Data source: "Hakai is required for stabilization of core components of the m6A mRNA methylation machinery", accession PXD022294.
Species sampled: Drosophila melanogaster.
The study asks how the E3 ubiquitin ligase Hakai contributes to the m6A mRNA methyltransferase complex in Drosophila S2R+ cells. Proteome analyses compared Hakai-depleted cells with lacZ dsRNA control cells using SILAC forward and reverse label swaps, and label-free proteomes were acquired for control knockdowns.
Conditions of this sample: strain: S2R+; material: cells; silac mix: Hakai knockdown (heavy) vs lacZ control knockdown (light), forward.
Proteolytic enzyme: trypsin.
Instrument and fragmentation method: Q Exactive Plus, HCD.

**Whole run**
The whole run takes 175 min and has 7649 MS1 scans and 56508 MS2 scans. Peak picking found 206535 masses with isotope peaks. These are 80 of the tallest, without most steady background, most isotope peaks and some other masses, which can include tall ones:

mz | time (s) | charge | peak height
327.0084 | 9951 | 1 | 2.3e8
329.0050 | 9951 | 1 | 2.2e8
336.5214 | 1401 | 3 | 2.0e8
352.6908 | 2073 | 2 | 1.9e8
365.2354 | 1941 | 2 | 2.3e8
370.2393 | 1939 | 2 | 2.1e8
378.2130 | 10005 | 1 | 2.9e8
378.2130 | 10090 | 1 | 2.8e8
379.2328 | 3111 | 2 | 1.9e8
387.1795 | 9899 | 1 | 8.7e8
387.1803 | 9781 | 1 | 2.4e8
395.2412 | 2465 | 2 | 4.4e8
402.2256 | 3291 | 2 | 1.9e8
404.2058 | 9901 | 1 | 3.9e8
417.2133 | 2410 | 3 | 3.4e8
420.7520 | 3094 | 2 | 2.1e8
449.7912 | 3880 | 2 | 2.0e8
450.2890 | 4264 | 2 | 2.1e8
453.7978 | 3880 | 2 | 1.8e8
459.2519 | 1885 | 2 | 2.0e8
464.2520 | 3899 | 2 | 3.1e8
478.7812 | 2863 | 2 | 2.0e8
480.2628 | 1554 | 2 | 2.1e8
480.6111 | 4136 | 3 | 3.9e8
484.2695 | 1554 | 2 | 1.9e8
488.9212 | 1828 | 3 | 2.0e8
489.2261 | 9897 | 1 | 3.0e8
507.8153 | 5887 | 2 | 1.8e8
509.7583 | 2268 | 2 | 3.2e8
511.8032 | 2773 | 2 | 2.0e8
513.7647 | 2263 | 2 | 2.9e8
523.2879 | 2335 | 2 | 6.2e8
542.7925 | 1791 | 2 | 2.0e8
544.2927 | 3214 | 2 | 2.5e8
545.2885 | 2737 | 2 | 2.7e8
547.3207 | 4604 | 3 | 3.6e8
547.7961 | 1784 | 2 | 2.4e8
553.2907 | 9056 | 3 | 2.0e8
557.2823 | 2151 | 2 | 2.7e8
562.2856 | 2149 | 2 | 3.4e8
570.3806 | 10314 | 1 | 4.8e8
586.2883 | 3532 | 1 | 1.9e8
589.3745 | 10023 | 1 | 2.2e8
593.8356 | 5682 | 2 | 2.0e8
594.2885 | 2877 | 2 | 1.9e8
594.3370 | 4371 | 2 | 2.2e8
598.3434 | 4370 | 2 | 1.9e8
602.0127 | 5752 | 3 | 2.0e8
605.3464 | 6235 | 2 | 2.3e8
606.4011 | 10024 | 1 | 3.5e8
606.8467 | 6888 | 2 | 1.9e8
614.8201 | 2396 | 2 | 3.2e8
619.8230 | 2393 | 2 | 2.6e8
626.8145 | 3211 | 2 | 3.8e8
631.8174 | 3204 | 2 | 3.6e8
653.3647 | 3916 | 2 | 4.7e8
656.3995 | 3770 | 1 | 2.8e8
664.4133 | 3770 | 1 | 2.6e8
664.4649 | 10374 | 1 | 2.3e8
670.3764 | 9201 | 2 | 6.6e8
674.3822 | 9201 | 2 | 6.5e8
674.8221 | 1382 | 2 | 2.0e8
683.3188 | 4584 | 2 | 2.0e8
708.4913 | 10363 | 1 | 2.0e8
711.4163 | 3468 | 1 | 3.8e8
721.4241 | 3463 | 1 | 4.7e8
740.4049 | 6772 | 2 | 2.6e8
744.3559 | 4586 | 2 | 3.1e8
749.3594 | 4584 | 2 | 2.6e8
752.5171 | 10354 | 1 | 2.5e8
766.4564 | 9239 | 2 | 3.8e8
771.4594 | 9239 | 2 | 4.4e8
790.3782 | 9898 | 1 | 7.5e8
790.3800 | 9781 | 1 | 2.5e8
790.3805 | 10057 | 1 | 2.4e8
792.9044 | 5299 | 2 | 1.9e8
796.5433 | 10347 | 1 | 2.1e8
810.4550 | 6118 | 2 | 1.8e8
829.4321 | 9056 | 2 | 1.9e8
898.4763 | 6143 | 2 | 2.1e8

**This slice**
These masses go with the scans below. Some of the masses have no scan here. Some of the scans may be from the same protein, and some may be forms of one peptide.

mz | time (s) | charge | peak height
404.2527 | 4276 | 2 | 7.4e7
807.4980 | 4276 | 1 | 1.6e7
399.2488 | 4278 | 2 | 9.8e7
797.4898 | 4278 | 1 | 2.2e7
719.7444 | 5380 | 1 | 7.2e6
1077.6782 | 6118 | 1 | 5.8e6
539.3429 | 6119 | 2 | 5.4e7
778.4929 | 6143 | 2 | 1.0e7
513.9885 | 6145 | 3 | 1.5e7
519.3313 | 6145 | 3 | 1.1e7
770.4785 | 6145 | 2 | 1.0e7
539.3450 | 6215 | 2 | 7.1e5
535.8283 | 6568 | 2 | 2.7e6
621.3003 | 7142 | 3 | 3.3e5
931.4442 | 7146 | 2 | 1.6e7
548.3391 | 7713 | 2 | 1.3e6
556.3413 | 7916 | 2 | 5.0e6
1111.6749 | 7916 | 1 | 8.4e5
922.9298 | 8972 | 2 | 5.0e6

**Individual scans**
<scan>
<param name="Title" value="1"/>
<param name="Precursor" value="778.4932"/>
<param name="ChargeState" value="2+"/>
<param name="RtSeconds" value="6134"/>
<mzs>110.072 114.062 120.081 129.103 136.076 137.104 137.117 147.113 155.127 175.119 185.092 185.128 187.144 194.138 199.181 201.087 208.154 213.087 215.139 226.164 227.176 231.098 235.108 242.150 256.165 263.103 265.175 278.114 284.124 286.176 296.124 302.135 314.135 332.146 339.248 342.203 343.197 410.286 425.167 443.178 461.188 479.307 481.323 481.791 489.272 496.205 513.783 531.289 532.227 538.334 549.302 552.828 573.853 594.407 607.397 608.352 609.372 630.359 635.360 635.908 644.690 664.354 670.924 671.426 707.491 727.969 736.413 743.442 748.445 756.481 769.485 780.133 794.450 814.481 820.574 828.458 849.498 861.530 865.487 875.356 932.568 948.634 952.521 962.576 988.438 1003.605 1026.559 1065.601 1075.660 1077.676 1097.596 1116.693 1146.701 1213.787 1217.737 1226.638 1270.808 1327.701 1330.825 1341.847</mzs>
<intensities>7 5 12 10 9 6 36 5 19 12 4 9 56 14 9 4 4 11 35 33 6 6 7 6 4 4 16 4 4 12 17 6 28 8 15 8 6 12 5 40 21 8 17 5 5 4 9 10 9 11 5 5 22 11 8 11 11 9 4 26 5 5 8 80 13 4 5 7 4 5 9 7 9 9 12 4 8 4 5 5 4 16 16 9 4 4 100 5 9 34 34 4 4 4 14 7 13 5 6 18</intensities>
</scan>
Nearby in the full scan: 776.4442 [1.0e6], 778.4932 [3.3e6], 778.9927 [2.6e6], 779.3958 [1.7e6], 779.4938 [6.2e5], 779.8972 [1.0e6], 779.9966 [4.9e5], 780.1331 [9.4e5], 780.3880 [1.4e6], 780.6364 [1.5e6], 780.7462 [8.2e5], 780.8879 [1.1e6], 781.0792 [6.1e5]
Ion assignments:
- y1 +K[+8.0142], 155.127
- y2 +A, 226.164
- y3 +I, 339.248
- y4 +A, 410.286
- y5 +A, 481.323
- y6 +I, 594.407
- y7 +L, 707.491
- y8 +L, 820.574
- y9 +Q, 948.634
- y10 +E, 1077.676
- y11 +K[+8.0142], 1213.787
- y11²⁺, 607.397
- y12 +G, 1270.808
- y12²⁺, 635.908
- y13 +A, 1341.847
- y13²⁺, 671.426
- y14²⁺ +I, 727.969
- b2 +TI, 215.139
- b3 +A, 286.176
- b4 +G, 343.197
- b5 +K[+8.0142], 479.307
- b6 +E, 608.352
- b7 +Q, 736.413
- b8 +L, 849.498
- b9 +L, 962.576
- b9²⁺, 481.791
- b10 +I, 1075.660
- b10²⁺, 538.334
- b11 +A, 1146.701
- b11²⁺, 573.853
- b12 +A, 1217.737
- b12²⁺, 609.372
- b13 +I, 1330.825
- y1-H2O, 137.117
- y2-H2O, 208.154
- a2, 187.144
- precursor-H2O²⁺, 769.485
- internal IA, 185.128
- internal GK[+8.0142], 194.138
- internal LL-CO, 199.181
- internal LL, 227.176
- internal QL, 242.150
- internal IAA, 256.165
- internal AGK[+8.0142], 265.175
Best candidate: TIAGK[+8.0142]EQLLIAAIAK[+8.0142]
Confidence: confident, 99%

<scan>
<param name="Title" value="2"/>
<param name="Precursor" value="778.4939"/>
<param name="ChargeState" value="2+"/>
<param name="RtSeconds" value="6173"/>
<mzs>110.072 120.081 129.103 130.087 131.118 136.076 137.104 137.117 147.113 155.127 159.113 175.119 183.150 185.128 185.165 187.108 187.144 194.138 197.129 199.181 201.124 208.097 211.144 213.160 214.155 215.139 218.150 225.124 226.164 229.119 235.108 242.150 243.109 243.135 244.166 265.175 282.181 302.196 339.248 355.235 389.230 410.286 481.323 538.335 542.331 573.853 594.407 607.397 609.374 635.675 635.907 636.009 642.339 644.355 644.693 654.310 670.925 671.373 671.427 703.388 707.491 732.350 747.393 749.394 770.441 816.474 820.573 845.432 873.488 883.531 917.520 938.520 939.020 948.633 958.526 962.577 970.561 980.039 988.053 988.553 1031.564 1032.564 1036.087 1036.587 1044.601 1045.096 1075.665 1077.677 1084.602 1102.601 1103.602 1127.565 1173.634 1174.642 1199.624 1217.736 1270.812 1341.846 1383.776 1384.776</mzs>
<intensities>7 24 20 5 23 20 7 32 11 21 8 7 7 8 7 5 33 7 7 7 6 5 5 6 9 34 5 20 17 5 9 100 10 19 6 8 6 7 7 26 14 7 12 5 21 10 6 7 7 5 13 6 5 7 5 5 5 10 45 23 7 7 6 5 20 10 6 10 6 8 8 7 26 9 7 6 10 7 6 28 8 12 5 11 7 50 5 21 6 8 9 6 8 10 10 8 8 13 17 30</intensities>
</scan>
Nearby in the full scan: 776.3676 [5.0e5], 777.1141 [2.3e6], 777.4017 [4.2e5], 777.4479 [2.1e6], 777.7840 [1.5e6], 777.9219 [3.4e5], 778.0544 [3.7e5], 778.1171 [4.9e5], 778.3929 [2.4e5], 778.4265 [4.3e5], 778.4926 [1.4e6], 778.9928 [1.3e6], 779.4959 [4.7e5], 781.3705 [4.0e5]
Same precursor as scan 1. Shared peaks include that scan's y8, y9, y10, y11²⁺, y12, y12²⁺, y13 and y13²⁺.
Ion assignments:
- y1 +K[+8.0142], 155.127
- y2 +A, 226.164
- y3 +I, 339.248
- y4 +A, 410.286
- y5 +A, 481.323
- y6 +I, 594.407
- y7 +L, 707.491
- y8 +L, 820.573
- y9 +Q, 948.633
- y10 +E, 1077.677
- y11²⁺ +K[+8.0142], 607.397
- y12 +G, 1270.812
- y12²⁺, 635.907
- y13 +A, 1341.846
- y13²⁺, 671.427
- b2 +TI, 215.139
- b9, 962.577
- b10 +I, 1075.665
- b10²⁺, 538.335
- b11²⁺ +A, 573.853
- b12 +A, 1217.736
- b12²⁺, 609.374
- y1-H2O, 137.117
- b2-H2O, 197.129
- a2, 187.144
- internal IAG, 242.150
- internal AGK[+8.0142], 265.175
- internal QLL, 355.235
Best candidate: TIAGK[+8.0142]EQLLIAAIAK[+8.0142]
Confidence: confident, 99%

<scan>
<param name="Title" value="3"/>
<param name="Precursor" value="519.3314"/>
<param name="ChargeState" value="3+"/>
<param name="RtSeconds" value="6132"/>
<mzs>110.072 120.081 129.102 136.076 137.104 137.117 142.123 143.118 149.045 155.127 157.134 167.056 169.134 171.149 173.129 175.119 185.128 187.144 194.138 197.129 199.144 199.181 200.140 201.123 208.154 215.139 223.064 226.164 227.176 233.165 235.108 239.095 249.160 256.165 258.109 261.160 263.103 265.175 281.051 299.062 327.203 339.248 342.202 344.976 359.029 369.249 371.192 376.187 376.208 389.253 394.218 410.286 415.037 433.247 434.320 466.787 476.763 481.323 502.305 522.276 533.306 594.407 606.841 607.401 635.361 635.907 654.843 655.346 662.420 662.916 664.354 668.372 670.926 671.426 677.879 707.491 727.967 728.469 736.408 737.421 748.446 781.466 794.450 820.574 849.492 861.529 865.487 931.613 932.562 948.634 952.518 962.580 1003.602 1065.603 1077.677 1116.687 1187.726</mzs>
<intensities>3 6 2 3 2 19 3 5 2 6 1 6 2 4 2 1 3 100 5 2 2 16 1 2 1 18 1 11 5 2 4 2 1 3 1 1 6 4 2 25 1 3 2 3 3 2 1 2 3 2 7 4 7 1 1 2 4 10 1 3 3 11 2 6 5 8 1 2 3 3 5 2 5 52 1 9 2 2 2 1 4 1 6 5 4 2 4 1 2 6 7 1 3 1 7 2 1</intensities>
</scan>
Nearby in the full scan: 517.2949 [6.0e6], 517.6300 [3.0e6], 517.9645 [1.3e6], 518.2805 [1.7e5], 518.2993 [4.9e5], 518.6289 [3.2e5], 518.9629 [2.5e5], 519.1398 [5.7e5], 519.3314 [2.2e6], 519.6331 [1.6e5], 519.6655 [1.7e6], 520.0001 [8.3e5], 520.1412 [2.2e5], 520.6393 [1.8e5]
Same neutral mass as scan 1, in a different charge state and at about the same time. The peaks in common include that scan's y7, y8, y9, y10, y11²⁺, y12²⁺, y13²⁺ and y14²⁺.
Ion assignments:
- y1 +K[+8.0142], 155.127
- y2 +A, 226.164
- y3 +I, 339.248
- y4 +A, 410.286
- y5 +A, 481.323
- y6 +I, 594.407
- y7 +L, 707.491
- y8 +L, 820.574
- y9 +Q, 948.634
- y10 +E, 1077.677
- y11²⁺ +K[+8.0142], 607.401
- y12²⁺ +G, 635.907
- y13²⁺ +A, 671.426
- y14²⁺ +I, 727.967
- b2 +TI, 215.139
- b7, 736.408
- b8 +L, 849.492
- b9 +L, 962.580
- y1-H2O, 137.117
- y2-H2O, 208.154
- y9-NH3, 931.613
- y13-H2O²⁺, 662.420
- y13-NH3²⁺, 662.916
- b2-H2O, 197.129
- a2, 187.144
- internal IA-CO, 157.134
- internal IA, 185.128
- internal GK[+8.0142], 194.138
- internal LL-CO, 199.181
- internal LL, 227.176
- internal IAA, 256.165
- internal EQ, 258.109
- internal AGK[+8.0142], 265.175
- internal AAIA, 327.203
- internal LIAA, 369.249
- internal EQL, 371.192
- internal K[+8.0142]EQ-H2O, 376.208
- internal K[+8.0142]EQ, 394.218
- y14²⁺+i, 728.469
Best candidate: TIAGK[+8.0142]EQLLIAAIAK[+8.0142]
Confidence: confident, 99%

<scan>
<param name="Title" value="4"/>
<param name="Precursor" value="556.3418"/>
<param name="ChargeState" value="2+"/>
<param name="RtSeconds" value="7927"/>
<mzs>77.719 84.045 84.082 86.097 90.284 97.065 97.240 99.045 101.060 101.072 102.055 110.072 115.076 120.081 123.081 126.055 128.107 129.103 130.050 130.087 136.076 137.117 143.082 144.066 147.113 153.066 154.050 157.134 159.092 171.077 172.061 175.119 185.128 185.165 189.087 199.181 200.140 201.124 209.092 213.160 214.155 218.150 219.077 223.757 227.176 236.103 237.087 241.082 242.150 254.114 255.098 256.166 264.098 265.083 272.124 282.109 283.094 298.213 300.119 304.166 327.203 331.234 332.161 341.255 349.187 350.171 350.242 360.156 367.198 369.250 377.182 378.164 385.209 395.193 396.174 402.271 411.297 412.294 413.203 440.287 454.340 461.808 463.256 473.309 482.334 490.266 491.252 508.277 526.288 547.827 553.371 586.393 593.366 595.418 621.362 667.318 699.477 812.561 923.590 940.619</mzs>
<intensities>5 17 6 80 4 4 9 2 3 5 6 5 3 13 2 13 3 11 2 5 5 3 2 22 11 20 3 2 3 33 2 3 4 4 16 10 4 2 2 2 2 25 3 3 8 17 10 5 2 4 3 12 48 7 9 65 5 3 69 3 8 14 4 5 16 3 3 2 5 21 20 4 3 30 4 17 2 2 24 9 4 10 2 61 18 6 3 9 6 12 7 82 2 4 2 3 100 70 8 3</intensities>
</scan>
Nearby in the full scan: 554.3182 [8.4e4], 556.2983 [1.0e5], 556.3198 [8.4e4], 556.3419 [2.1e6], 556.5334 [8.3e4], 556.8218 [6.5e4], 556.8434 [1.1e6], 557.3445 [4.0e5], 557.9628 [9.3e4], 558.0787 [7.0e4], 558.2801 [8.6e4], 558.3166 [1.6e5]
Ion assignments:
- y1 +K, 147.113
- y2 +A, 218.150
- y3 +I, 331.234
- y4 +A, 402.271
- y5 +A, 473.309
- y6 +I, 586.393
- y7 +L, 699.477
- y7²⁺, 350.242
- y8 +L, 812.561
- y9 +Q, 940.619
- b1 +[+42.0106]-E, 172.061
- b2 +Q, 300.119
- b3 +L, 413.203
- b4 +L, 526.288
- y1-H2O, 129.103
- y1-NH3, 130.087
- y2-H2O, 200.140
- y2-NH3, 201.124
- y9-NH3, 923.590
- b2-H2O, 282.109
- b2-NH3, 283.094
- b3-H2O, 395.193
- b3-NH3, 396.174
- b4-H2O, 508.277
- b5-H2O, 621.362
- a1, 144.066
- a2, 272.124
- a3, 385.209
- precursor-NH3²⁺, 547.827
- internal AA, 143.082
- internal IA-CO, 157.134
- internal IA, 185.128
- internal LL-CO, 199.181
- internal QL-CO, 214.155
- internal LL, 227.176
- internal QL, 242.150
- internal IAA, 256.166
- internal LIA, 298.213
- internal AAIA, 327.203
- internal LIAA, 369.250
- internal LLIA, 411.297
- imm. E-H2O, 84.045
- imm. K-NH3, 84.082
- imm. L/I, 86.097
- imm. Q, 101.072
- imm. E, 102.055
Best candidate: [+42.0106]-EQLLIAAIAK
Confidence: leaning, 65%

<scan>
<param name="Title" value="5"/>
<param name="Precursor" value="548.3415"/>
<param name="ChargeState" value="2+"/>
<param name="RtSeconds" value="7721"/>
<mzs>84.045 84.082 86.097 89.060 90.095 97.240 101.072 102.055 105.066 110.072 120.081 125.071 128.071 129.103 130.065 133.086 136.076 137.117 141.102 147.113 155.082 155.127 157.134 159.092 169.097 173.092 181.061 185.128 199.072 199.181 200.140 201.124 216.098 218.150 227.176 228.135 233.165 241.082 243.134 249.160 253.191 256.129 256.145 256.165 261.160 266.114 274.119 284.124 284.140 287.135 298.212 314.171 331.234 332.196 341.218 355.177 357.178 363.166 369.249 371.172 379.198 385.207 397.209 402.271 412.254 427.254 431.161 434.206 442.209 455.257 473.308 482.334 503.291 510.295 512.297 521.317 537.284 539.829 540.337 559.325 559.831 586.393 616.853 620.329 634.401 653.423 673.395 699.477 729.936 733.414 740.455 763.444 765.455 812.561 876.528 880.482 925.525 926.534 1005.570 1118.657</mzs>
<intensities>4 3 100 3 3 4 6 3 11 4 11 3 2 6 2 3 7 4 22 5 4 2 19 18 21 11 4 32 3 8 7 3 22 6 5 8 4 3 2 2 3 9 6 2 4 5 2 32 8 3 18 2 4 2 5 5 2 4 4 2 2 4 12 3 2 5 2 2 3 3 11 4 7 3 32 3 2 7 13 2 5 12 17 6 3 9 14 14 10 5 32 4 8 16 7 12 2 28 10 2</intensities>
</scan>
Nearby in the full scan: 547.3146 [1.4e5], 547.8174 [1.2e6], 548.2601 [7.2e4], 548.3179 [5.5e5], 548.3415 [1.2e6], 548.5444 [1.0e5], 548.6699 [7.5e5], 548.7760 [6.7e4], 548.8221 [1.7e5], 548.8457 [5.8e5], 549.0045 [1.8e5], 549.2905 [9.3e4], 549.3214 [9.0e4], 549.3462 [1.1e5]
Ion assignments:
- y1 +K, 147.113
- y2 +A, 218.150
- y3 +I, 331.234
- y4 +A, 402.271
- y5 +A, 473.308
- y6 +I, 586.393
- y7 +L, 699.477
- y8 +L, 812.561
- b2 +[+26.0157]-EQ, 284.124
- b3 +L, 397.209
- b4 +L, 510.295
- b7 +IAA, 765.455
- y1-H2O, 129.103
- y2-H2O, 200.140
- y2-NH3, 201.124
- b2-H2O, 266.114
- b3-H2O, 379.198
- a1, 128.071
- a2, 256.129
- precursor-NH3²⁺, 539.829
- internal IAA, 256.165
- internal LIA, 298.212
- internal LIAA, 369.249
- imm. E-H2O, 84.045
- imm. K-NH3, 84.082
- imm. L/I, 86.097
- imm. Q, 101.072
- imm. E, 102.055
Best candidate: [+26.0157]-EQLLIAAIAK
Confidence: fairly confident, 85%

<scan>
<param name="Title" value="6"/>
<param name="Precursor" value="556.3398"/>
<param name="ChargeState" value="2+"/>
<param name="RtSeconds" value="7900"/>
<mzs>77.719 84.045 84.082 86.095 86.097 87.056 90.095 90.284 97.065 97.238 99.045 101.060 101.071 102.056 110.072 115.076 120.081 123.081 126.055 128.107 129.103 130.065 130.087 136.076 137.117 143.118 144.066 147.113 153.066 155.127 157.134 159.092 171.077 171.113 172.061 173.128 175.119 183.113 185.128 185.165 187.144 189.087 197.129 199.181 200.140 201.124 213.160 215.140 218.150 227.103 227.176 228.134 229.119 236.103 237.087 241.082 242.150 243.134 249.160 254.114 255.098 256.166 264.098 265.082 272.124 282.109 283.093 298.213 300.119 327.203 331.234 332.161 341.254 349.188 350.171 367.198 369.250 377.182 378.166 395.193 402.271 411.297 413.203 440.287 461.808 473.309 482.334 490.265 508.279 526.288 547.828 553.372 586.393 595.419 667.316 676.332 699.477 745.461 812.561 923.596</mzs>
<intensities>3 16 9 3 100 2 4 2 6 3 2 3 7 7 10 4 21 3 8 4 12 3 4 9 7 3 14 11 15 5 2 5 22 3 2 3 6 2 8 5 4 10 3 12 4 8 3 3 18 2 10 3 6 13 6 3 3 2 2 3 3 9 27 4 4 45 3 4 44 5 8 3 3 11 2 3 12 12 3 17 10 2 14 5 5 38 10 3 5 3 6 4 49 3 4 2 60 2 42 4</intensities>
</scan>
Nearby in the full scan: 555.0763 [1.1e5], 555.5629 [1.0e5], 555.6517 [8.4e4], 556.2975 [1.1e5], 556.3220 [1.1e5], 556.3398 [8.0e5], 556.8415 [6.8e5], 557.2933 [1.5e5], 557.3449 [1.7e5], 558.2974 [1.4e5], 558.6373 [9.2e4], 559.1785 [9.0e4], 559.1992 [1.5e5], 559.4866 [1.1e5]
Compared with scan 5, the neutral mass is about 16.00 Da heavier. The peaks in common include that scan's y1, y2, y3, y4, y5, y6, y7 and y8. Shifted by that mass: scan 5's b2 to 300.119, b3 to 413.203, b4 to 526.288.
Ion assignments:
- y1 +K, 147.113
- y2 +A, 218.150
- y3 +I, 331.234
- y4 +A, 402.271
- y5 +A, 473.309
- y6 +I, 586.393
- y7 +L, 699.477
- y8 +L, 812.561
- b1 +[+42.0106]-E, 172.061
- b2 +Q, 300.119
- b3 +L, 413.203
- b4 +L, 526.288
- y1-H2O, 129.103
- y1-NH3, 130.087
- y2-H2O, 200.140
- y2-NH3, 201.124
- y9-NH3, 923.596
- b2-H2O, 282.109
- b2-NH3, 283.093
- b3-H2O, 395.193
- b4-H2O, 508.279
- a1, 144.066
- a2, 272.124
- precursor-NH3²⁺, 547.828
- internal IA-CO, 157.134
- internal IA, 185.128
- internal LL-CO, 199.181
- internal LL, 227.176
- internal QL, 242.150
- internal IAA, 256.166
- internal LIA, 298.213
- internal AAIA, 327.203
- internal LIAA, 369.250
- internal LLIA, 411.297
- imm. E-H2O, 84.045
- imm. K-NH3, 84.082
- imm. L/I, 86.097
- imm. Q, 101.071
- imm. E, 102.056
Best candidate: [+42.0106]-EQLLIAAIAK
Confidence: fairly confident, 85%

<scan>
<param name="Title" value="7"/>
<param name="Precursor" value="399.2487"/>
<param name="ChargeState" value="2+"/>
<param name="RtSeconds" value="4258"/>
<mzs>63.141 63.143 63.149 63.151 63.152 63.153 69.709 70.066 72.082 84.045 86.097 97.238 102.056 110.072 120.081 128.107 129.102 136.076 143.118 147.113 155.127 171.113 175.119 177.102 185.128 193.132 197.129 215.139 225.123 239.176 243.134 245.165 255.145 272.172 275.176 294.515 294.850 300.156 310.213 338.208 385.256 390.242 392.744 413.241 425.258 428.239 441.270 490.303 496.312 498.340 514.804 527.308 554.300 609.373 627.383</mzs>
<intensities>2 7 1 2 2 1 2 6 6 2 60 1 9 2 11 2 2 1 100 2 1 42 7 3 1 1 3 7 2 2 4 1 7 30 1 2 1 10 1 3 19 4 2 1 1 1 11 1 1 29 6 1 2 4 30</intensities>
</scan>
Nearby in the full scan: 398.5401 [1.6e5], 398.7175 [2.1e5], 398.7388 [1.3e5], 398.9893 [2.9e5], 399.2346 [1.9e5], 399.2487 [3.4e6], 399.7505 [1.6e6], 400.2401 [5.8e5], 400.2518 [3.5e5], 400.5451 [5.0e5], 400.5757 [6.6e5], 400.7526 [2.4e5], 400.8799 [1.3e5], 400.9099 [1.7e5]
Ion assignments:
- y1 +R, 175.119
- y2 +P, 272.172
- y3 +I, 385.256
- y4 +I, 498.340
- y5 +E, 627.383
- b2 +GL, 171.113
- b3 +E, 300.156
- b4 +I, 413.241
- y2-NH3, 255.145
- y5-H2O, 609.373
- a2, 143.118
- precursor-H2O²⁺, 390.242
- internal LE-CO, 215.139
- internal LE-H2O, 225.123
- internal LE, 243.134
- imm. P, 70.066
- imm. E-H2O, 84.045
- imm. L/I, 86.097
- imm. E, 102.056
Best candidate: GLEIIPR
Confidence: fairly confident, 95%

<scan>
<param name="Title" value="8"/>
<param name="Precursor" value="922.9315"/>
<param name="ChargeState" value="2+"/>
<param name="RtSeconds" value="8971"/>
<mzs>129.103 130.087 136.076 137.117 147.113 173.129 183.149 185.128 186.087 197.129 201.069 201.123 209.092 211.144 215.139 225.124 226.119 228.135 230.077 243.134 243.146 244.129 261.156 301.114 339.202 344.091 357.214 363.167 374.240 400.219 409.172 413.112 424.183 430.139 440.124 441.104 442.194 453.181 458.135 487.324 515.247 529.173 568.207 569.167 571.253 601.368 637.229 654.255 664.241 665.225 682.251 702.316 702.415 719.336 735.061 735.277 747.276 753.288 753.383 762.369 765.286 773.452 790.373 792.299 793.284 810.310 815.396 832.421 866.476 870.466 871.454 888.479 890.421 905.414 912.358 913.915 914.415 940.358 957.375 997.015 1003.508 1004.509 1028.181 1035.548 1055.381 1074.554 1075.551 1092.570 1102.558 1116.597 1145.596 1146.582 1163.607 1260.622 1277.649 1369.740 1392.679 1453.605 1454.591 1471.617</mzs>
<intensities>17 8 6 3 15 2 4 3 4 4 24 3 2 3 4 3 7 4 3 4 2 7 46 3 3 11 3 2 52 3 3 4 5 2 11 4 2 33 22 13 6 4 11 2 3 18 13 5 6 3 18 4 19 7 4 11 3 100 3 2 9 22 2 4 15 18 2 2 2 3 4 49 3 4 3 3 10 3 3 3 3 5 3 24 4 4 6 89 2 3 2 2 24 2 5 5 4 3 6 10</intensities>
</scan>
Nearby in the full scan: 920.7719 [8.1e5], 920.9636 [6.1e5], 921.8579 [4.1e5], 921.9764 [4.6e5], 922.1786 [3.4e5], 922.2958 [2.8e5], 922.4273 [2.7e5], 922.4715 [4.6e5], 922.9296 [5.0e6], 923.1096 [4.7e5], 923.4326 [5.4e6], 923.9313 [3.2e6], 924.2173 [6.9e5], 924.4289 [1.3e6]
Ion assignments:
- y1 +K, 147.113
- y2 +N, 261.156
- y3 +L, 374.240
- y4 +I, 487.324
- y5 +N, 601.368
- y6 +T, 702.415
- y7 +A, 773.452
- y8 +D, 888.479
- y9 +F, 1035.548
- y10 +G, 1092.570
- y11 +A, 1163.607
- y12 +N, 1277.649
- y13 +D, 1392.679
- b2 +[-17.0265]-QL, 225.124
- b3 +C[+125.0477], 453.181
- b4 +D, 568.207
- b5 +N, 682.251
- b6 +A, 753.288
- b7 +G, 810.310
- b8 +F, 957.375
- b13, 1471.617
- y1-H2O, 129.103
- y1-NH3, 130.087
- y2-H2O, 243.146
- y2-NH3, 244.129
- y3-NH3, 357.214
- y8-H2O, 870.466
- y8-NH3, 871.454
- y10-H2O, 1074.554
- y10-NH3, 1075.551
- y11-H2O, 1145.596
- y11-NH3, 1146.582
- y12-NH3, 1260.622
- b5-H2O, 664.241
- b5-NH3, 665.225
- b6-H2O, 735.277
- b7-H2O, 792.299
- b7-NH3, 793.284
- b8-NH3, 940.358
- b9-NH3, 1055.381
- b13-H2O, 1453.605
- b13-NH3, 1454.591
- a2, 197.129
- a5, 654.255
- precursor-H2O²⁺, 913.915
- precursor-NH3²⁺, 914.415
- internal NA, 186.087
- internal NI, 228.135
- internal DN, 230.077
- internal DNA, 301.114
- internal C[+125.0477]D, 344.091
- internal ATNI, 400.219
- internal C[+125.0477]DN, 458.135
- internal C[+125.0477]DNA, 529.173
Best candidate: [-17.0265]-QLC[+125.0477]DNAGFDATNILNK
Confidence: confident, 99%

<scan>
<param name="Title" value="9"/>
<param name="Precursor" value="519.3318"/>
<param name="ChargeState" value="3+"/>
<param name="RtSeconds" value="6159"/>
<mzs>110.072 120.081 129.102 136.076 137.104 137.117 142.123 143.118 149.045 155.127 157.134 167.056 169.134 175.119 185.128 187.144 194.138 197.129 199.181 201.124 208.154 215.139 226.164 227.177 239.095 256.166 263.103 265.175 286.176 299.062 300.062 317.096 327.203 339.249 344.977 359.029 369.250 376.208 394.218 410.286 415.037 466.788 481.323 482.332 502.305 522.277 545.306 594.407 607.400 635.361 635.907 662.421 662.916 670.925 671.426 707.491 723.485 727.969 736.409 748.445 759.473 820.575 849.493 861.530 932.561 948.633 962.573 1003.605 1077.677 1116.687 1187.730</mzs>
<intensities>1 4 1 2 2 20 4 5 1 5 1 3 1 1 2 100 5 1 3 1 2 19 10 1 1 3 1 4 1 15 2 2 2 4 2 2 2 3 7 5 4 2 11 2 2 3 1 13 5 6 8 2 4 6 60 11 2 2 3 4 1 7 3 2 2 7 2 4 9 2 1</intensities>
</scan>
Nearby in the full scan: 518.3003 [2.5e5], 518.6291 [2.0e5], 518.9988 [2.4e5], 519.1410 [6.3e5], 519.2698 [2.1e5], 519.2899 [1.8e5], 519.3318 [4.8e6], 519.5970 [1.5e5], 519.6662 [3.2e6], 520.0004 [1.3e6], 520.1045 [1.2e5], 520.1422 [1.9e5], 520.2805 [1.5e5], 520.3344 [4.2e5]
The same neutral mass as scan 2, at another charge and at about the same time. Recurring here: that scan's y6, y7, y8, y9, y10, y11²⁺, y12²⁺ and y13²⁺.
Ion assignments:
- y1 +K[+8.0142], 155.127
- y2 +A, 226.164
- y3 +I, 339.249
- y4 +A, 410.286
- y5 +A, 481.323
- y6 +I, 594.407
- y7 +L, 707.491
- y8 +L, 820.575
- y9 +Q, 948.633
- y10 +E, 1077.677
- y11²⁺ +K[+8.0142], 607.400
- y12²⁺ +G, 635.907
- y13²⁺ +A, 671.426
- y14²⁺ +I, 727.969
- b2 +TI, 215.139
- b3 +A, 286.176
- b7, 736.409
- b8 +L, 849.493
- b9 +L, 962.573
- y1-H2O, 137.117
- y2-H2O, 208.154
- y13-H2O²⁺, 662.421
- y13-NH3²⁺, 662.916
- b2-H2O, 197.129
- a2, 187.144
- internal IA-CO, 157.134
- internal IA, 185.128
- internal GK[+8.0142], 194.138
- internal LL-CO, 199.181
- internal LL, 227.177
- internal IAA, 256.166
- internal AGK[+8.0142], 265.175
- internal AAIA, 327.203
- internal LIAA, 369.250
- internal K[+8.0142]EQ-H2O, 376.208
- internal K[+8.0142]EQ, 394.218
Best candidate: TIAGK[+8.0142]EQLLIAAIAK[+8.0142]
Confidence: confident, 99%

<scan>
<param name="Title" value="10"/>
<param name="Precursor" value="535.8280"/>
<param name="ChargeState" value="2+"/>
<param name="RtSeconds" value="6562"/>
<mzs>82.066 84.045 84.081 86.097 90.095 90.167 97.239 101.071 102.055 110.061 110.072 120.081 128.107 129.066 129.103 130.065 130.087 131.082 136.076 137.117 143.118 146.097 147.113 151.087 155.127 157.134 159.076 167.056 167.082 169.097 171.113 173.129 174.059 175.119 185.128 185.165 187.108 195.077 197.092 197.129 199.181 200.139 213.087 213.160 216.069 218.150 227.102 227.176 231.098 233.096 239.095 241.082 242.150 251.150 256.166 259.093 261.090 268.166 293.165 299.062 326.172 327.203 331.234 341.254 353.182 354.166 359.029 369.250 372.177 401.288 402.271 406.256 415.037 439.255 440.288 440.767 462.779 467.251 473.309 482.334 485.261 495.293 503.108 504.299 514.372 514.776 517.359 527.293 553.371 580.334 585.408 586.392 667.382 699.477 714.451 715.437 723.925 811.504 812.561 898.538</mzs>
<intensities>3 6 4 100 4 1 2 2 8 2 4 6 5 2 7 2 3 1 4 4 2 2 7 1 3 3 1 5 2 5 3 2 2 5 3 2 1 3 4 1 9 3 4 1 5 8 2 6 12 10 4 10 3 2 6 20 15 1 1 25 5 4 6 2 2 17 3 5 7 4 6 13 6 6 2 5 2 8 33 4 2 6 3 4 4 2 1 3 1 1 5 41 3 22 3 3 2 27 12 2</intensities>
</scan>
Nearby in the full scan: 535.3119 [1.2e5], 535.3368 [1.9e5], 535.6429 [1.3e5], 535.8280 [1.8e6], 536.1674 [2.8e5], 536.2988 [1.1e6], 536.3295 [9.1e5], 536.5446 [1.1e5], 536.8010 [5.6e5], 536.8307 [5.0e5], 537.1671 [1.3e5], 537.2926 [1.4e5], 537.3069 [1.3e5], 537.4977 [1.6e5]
Relative to scan 5, the neutral mass is about 25.03 Da lighter. Shared peaks include scan 5's y1, y2, y3, y4, y5, y6, y7 and y8. Moved by the same mass: that scan's b2 to 259.093, b3 to 372.177, b4 to 485.261.
Ion assignments:
- y1 +K, 147.113
- y2 +A, 218.150
- y3 +I, 331.234
- y4 +A, 402.271
- y5 +A, 473.309
- y6 +I, 586.392
- y7 +L, 699.477
- y8 +L, 812.561
- b2 +EQ[+0.9840], 259.093
- b3 +L, 372.177
- b4 +L, 485.261
- y1-H2O, 129.103
- y1-NH3, 130.087
- y2-H2O, 200.139
- b2-H2O, 241.082
- b3-H2O, 354.166
- b4-H2O, 467.251
- b5-H2O, 580.334
- a1, 102.055
- a2, 231.098
- internal IA-CO, 157.134
- internal IA, 185.128
- internal LL-CO, 199.181
- internal LL, 227.176
- internal IAA, 256.166
- internal AAIA, 327.203
- internal LIAA, 369.250
- imm. E-H2O, 84.045
- imm. K-NH3, 84.081
- imm. L/I, 86.097
Best candidate: EQ[+0.9840]LLIAAIAK
Confidence: confident, 98%

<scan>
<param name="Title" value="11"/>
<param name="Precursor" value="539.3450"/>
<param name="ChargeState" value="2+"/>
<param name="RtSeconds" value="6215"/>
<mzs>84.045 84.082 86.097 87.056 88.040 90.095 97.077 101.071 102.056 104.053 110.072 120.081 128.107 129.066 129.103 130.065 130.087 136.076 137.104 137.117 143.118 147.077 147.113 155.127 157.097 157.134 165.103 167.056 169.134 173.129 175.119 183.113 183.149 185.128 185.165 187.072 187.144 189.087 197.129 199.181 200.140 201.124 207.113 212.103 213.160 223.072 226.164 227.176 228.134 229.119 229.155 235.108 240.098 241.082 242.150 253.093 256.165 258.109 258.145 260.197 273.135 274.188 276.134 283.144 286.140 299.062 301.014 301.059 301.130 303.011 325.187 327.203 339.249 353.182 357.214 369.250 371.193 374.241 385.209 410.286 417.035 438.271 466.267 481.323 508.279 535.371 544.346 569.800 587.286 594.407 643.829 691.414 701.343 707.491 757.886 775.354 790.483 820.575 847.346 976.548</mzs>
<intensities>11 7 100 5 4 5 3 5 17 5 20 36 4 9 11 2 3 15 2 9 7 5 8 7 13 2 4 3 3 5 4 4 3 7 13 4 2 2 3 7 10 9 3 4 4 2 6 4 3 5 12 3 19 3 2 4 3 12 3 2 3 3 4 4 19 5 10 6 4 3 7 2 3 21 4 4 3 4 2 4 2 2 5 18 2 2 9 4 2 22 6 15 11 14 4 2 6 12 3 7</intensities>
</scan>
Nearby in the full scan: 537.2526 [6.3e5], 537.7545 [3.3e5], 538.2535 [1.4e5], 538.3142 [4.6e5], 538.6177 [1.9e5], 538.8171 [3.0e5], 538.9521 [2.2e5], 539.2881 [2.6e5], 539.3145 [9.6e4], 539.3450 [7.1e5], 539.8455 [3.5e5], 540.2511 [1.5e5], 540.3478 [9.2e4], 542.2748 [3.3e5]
Against scan 1, the neutral mass is about 478.30 Da lighter. Recurring here: that scan's y1, y2, y3, y4, y5, y6, y7 and y8. Shifted by that mass: that scan's b7 to 258.109 (b2 here), b8 to 371.193 (b3 here).
Ion assignments:
- y1 +K[+8.0142], 155.127
- y2 +A, 226.164
- y3 +I, 339.249
- y4 +A, 410.286
- y5 +A, 481.323
- y6 +I, 594.407
- y7 +L, 707.491
- y8 +L, 820.575
- b2 +EQ, 258.109
- b3 +L, 371.193
- y1-H2O, 137.117
- b2-H2O, 240.098
- b2-NH3, 241.082
- b3-H2O, 353.182
- b4-H2O, 466.267
- a1, 102.056
- internal IAA, 256.165
- internal AAIA, 327.203
- internal LIAA, 369.250
- imm. E-H2O, 84.045
- imm. L/I, 86.097
- imm. Q, 101.071
Best candidate: EQLLIAAIAK[+8.0142]
Confidence: confident, 99%

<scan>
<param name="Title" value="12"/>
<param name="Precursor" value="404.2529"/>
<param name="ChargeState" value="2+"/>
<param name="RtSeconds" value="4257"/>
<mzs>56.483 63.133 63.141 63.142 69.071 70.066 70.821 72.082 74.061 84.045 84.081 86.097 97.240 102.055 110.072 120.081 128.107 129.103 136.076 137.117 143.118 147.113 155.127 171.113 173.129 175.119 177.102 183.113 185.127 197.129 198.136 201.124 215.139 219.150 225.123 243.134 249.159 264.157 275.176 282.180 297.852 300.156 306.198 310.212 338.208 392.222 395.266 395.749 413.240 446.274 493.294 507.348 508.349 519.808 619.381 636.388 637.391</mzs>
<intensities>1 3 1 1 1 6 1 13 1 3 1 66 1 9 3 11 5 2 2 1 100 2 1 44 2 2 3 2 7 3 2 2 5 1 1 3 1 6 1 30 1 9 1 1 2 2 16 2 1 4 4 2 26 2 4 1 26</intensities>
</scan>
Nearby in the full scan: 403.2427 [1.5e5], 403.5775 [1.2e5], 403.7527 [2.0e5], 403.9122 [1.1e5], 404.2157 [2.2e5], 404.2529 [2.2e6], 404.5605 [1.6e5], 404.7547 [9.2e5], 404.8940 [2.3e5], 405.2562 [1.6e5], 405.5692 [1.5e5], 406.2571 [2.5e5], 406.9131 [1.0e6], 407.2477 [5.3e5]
Compared with scan 7, this peptide measures about 10.01 Da heavier. Recurring here: scan 7's b2, b3 and b4. Shifted by that mass: scan 7's y1 to 185.127, y2 to 282.180, y3 to 395.266, y4 to 508.349, y5 to 637.391.
Ion assignments:
- y1 +R[+10.0083], 185.127
- y2 +P, 282.180
- y3 +I, 395.266
- y4 +I, 508.349
- y5 +E, 637.391
- b2 +GL, 171.113
- b3 +E, 300.156
- b4 +I, 413.240
- y5-H2O, 619.381
- a2, 143.118
- internal LE-CO, 215.139
- internal LE-H2O, 225.123
- internal LE, 243.134
- imm. P, 70.066
- imm. E-H2O, 84.045
- imm. L/I, 86.097
- imm. E, 102.055
Best candidate: GLEIIPR[+10.0083]
Confidence: confident, 98%

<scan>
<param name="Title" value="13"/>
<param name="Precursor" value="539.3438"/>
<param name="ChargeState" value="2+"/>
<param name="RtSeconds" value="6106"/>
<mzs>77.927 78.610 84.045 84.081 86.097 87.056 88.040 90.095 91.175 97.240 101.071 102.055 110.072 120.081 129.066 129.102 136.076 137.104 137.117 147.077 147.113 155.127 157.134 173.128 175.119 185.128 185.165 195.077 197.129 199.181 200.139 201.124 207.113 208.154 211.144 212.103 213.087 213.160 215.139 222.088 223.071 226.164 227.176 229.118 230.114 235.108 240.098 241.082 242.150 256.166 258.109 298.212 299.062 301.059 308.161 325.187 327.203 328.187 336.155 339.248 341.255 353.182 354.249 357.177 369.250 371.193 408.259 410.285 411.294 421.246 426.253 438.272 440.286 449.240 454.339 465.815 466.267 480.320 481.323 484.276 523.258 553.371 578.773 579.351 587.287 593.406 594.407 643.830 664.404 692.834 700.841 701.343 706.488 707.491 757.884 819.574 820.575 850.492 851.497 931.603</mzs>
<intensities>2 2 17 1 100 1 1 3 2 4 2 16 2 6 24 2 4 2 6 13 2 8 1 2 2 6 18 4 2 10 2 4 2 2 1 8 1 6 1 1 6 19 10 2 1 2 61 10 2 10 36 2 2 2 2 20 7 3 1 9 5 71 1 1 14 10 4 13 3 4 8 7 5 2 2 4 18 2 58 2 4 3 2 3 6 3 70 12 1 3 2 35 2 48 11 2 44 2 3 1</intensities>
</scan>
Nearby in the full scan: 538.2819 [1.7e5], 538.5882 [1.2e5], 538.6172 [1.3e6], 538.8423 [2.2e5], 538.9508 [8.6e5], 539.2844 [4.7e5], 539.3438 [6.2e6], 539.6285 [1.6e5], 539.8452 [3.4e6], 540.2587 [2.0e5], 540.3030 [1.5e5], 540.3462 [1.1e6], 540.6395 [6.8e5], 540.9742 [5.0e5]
The same precursor as scan 11, but 2 min earlier. The peaks in common include that scan's y1, y2, y3, y4, y5, y6, y7 and y8.
Ion assignments:
- y1 +K[+8.0142], 155.127
- y2 +A, 226.164
- y3 +I, 339.248
- y4 +A, 410.285
- y5 +A, 481.323
- y6 +I, 594.407
- y7 +L, 707.491
- y7²⁺, 354.249
- y8 +L, 820.575
- b2 +EQ, 258.109
- b3 +L, 371.193
- b4 +L, 484.276
- y1-H2O, 137.117
- y2-H2O, 208.154
- y9-NH3, 931.603
- b2-H2O, 240.098
- b2-NH3, 241.082
- b3-H2O, 353.182
- b4-H2O, 466.267
- b5-H2O, 579.351
- a1, 102.055
- a2, 230.114
- internal IA-CO, 157.134
- internal IA, 185.128
- internal LL-CO, 199.181
- internal LL, 227.176
- internal QL, 242.150
- internal IAA, 256.166
- internal LIA, 298.212
- internal AAIA, 327.203
- internal LIAA, 369.250
- internal LLIA, 411.294
- imm. E-H2O, 84.045
- imm. L/I, 86.097
- imm. Q, 101.071
Best candidate: EQLLIAAIAK[+8.0142]
Confidence: confident, 99%

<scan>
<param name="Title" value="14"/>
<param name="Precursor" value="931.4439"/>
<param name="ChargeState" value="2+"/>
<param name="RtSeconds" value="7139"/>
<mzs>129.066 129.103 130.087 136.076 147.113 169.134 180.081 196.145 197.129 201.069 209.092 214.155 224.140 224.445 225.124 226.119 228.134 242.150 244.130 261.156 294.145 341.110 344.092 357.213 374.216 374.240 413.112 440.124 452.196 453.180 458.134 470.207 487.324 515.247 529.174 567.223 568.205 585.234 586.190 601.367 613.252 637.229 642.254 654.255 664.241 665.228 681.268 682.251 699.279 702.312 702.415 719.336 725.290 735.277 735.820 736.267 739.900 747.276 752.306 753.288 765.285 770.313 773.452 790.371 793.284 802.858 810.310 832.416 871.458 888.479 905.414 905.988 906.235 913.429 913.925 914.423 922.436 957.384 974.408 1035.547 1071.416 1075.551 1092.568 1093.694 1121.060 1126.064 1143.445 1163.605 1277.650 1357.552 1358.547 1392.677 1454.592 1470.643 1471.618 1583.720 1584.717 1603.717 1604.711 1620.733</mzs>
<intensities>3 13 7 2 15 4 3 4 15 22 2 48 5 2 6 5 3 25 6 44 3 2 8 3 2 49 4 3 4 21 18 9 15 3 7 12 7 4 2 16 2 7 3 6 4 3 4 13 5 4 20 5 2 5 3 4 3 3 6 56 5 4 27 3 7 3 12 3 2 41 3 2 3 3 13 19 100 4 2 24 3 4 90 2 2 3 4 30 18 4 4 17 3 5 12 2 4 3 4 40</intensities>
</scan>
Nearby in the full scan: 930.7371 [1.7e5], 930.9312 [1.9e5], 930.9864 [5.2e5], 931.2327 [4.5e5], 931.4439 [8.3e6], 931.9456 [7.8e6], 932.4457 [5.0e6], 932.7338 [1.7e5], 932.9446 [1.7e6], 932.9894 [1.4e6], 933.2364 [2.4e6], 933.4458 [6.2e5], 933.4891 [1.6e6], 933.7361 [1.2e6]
Relative to scan 8, this peptide measures about 17.02 Da heavier. The peaks in common include that scan's y6, y7, y8, y9, y10, y11, y12 and y13. Shifted by that mass: that scan's b2 to 242.150, b3 to 470.207, b4 to 585.234, b5 to 699.279, b6 to 770.313.
Ion assignments:
- y1 +K, 147.113
- y2 +N, 261.156
- y3 +L, 374.240
- y4 +I, 487.324
- y5 +N, 601.367
- y6 +T, 702.415
- y7 +A, 773.452
- y8 +D, 888.479
- y9 +F, 1035.547
- y10 +G, 1092.568
- y11 +A, 1163.605
- y12 +N, 1277.650
- y13 +D, 1392.677
- y14 +C[+125.0477], 1620.733
- b2 +QL, 242.150
- b3 +C[+125.0477], 470.207
- b4 +D, 585.234
- b5 +N, 699.279
- b6 +A, 770.313
- b8 +GF, 974.408
- y1-H2O, 129.103
- y1-NH3, 130.087
- y2-NH3, 244.130
- y3-NH3, 357.213
- y8-NH3, 871.458
- y10-NH3, 1075.551
- y14-NH3, 1603.717
- b2-H2O, 224.140
- b2-NH3, 225.124
- b3-H2O, 452.196
- b3-NH3, 453.180
- b4-H2O, 567.223
- b4-NH3, 568.205
- b5-H2O, 681.268
- b5-NH3, 682.251
- b6-H2O, 752.306
- b6-NH3, 753.288
- b7-NH3, 810.310
- b8-NH3, 957.384
- b9-H2O, 1071.416
- b10-NH3, 1143.445
- b12-H2O, 1357.552
- b13-H2O, 1470.643
- b13-NH3, 1471.618
- b14-H2O, 1583.720
- a2, 214.155
- precursor-H2O²⁺, 922.436
- internal AG, 129.066
- internal NI, 228.134
- internal C[+125.0477]D, 344.092
- internal C[+125.0477]DN, 458.134
- internal C[+125.0477]DNA, 529.174
- b12-H2O+i, 1358.547
- b14-H2O+i, 1584.717
- y14-NH3+i, 1604.711
Best candidate: QLC[+125.0477]DNAGFDATNILNK
Confidence: confident, 99%

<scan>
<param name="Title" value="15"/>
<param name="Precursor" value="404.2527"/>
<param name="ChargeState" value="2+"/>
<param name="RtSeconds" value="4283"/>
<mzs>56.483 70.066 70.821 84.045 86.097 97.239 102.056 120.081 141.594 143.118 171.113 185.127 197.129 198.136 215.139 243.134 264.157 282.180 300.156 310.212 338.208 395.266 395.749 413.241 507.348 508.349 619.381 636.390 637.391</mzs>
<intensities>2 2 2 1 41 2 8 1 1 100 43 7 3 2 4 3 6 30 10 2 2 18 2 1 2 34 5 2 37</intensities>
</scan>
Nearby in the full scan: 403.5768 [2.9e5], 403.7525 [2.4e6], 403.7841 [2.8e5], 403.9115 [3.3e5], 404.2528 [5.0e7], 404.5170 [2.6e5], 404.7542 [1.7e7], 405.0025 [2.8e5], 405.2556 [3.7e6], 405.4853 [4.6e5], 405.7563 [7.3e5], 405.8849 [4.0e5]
The same precursor as scan 12 and at about the same time. Shared peaks include that scan's b2, b3, b4, y1, y2, y3, y4 and y5.
Ion assignments:
- y1 +R[+10.0083], 185.127
- y2 +P, 282.180
- y3 +I, 395.266
- y4 +I, 508.349
- y5 +E, 637.391
- b2 +GL, 171.113
- b3 +E, 300.156
- b4 +I, 413.241
- y5-H2O, 619.381
- a2, 143.118
- internal LE-CO, 215.139
- internal LE, 243.134
- imm. P, 70.066
- imm. E-H2O, 84.045
- imm. L/I, 86.097
- imm. E, 102.056
Best candidate: GLEIIPR[+10.0083]
Confidence: confident, 99%

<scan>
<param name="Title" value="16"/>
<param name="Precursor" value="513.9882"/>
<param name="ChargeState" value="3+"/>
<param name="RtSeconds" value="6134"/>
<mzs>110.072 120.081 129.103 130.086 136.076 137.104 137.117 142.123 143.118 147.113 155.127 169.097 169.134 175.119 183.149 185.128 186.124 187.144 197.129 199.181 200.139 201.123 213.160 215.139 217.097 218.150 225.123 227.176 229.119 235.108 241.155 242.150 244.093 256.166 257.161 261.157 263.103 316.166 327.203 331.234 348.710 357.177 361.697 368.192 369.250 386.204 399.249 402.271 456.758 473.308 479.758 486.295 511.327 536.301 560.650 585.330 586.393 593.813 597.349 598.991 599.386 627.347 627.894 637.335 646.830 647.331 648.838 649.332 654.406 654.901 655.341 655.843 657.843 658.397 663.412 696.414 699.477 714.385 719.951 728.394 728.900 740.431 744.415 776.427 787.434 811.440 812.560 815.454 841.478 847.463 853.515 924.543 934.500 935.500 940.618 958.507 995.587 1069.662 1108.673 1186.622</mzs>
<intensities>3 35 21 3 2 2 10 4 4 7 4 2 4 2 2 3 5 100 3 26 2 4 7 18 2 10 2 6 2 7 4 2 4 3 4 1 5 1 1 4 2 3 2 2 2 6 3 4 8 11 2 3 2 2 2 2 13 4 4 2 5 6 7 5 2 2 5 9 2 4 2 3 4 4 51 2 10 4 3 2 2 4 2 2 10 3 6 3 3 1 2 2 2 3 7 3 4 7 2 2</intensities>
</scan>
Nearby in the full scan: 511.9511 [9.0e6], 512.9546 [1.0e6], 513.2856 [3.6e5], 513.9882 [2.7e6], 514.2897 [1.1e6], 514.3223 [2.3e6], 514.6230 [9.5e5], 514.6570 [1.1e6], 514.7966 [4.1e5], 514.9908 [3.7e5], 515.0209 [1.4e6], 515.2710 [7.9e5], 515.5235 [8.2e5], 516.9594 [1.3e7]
Relative to scan 1, the neutral mass is about 16.03 Da lighter. The peaks in common include scan 1's b2. Shifted by that mass, divided by the ion's charge: scan 1's y11²⁺ to 599.386, y12²⁺ to 627.894, y13²⁺ to 663.412, y14²⁺ to 719.951.
Ion assignments:
- y1 +K, 147.113
- y2 +A, 218.150
- y3 +I, 331.234
- y4 +A, 402.271
- y5 +A, 473.308
- y6 +I, 586.393
- y7 +L, 699.477
- y8 +L, 812.560
- y9 +Q, 940.618
- y10 +E, 1069.662
- y11²⁺ +K, 599.386
- y12²⁺ +G, 627.894
- y13²⁺ +A, 663.412
- y14²⁺ +I, 719.951
- b2 +TI, 215.139
- b7, 728.394
- b8 +L, 841.478
- y1-H2O, 129.103
- y1-NH3, 130.086
- y2-H2O, 200.139
- y2-NH3, 201.123
- y13-H2O²⁺, 654.406
- y13-NH3²⁺, 654.901
- b2-H2O, 197.129
- a2, 187.144
- internal IA, 185.128
- internal GK, 186.124
- internal LL-CO, 199.181
- internal LL, 227.176
- internal QL, 242.150
- internal IAA, 256.166
- internal AGK, 257.161
- internal AAIA, 327.203
- internal KEQ-H2O, 368.192
- internal LIAA, 369.250
- internal KEQ, 386.204
Best candidate: TIAGKEQLLIAAIAK
Confidence: confident, 99%

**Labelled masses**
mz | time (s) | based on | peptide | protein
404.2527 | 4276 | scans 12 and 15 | GLEIIPR[+10.0083] | CCT7
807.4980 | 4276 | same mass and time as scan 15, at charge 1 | GLEIIPR[+10.0083] | CCT7
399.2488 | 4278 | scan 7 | GLEIIPR | CCT7
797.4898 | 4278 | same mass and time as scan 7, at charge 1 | GLEIIPR | CCT7
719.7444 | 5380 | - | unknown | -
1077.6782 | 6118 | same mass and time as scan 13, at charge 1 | EQLLIAAIAK[+8.0142] | CCT7
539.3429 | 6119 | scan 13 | EQLLIAAIAK[+8.0142] | CCT7
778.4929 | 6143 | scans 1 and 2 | TIAGK[+8.0142]EQLLIAAIAK[+8.0142] | CCT7
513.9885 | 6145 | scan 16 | TIAGKEQLLIAAIAK | CCT7
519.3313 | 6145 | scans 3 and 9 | TIAGK[+8.0142]EQLLIAAIAK[+8.0142] | CCT7
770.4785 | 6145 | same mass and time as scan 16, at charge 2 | TIAGKEQLLIAAIAK | CCT7
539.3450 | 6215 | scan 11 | EQLLIAAIAK[+8.0142] | CCT7
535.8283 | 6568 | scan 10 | EQ[+0.9840]LLIAAIAK | CCT7
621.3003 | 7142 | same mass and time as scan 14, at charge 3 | QLC[+125.0477]DNAGFDATNILNK | CCT7
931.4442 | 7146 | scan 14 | QLC[+125.0477]DNAGFDATNILNK | CCT7
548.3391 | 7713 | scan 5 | [+26.0157]-EQLLIAAIAK | CCT7
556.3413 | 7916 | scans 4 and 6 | [+42.0106]-EQLLIAAIAK | CCT7
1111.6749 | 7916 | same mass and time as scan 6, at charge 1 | [+42.0106]-EQLLIAAIAK | CCT7
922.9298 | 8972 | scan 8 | [-17.0265]-QLC[+125.0477]DNAGFDATNILNK | CCT7

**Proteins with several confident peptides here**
- Scans 1, 2, 3, 5, 6, 7, 8, 9, 10, 11, 12, 13, 14, 15 and 16: 4 peptides of T-complex protein 1 subunit eta (CCT7, Q9VHL2). These scans cover residues 425-462 of its 544 residues. Scan 4 may belong here too.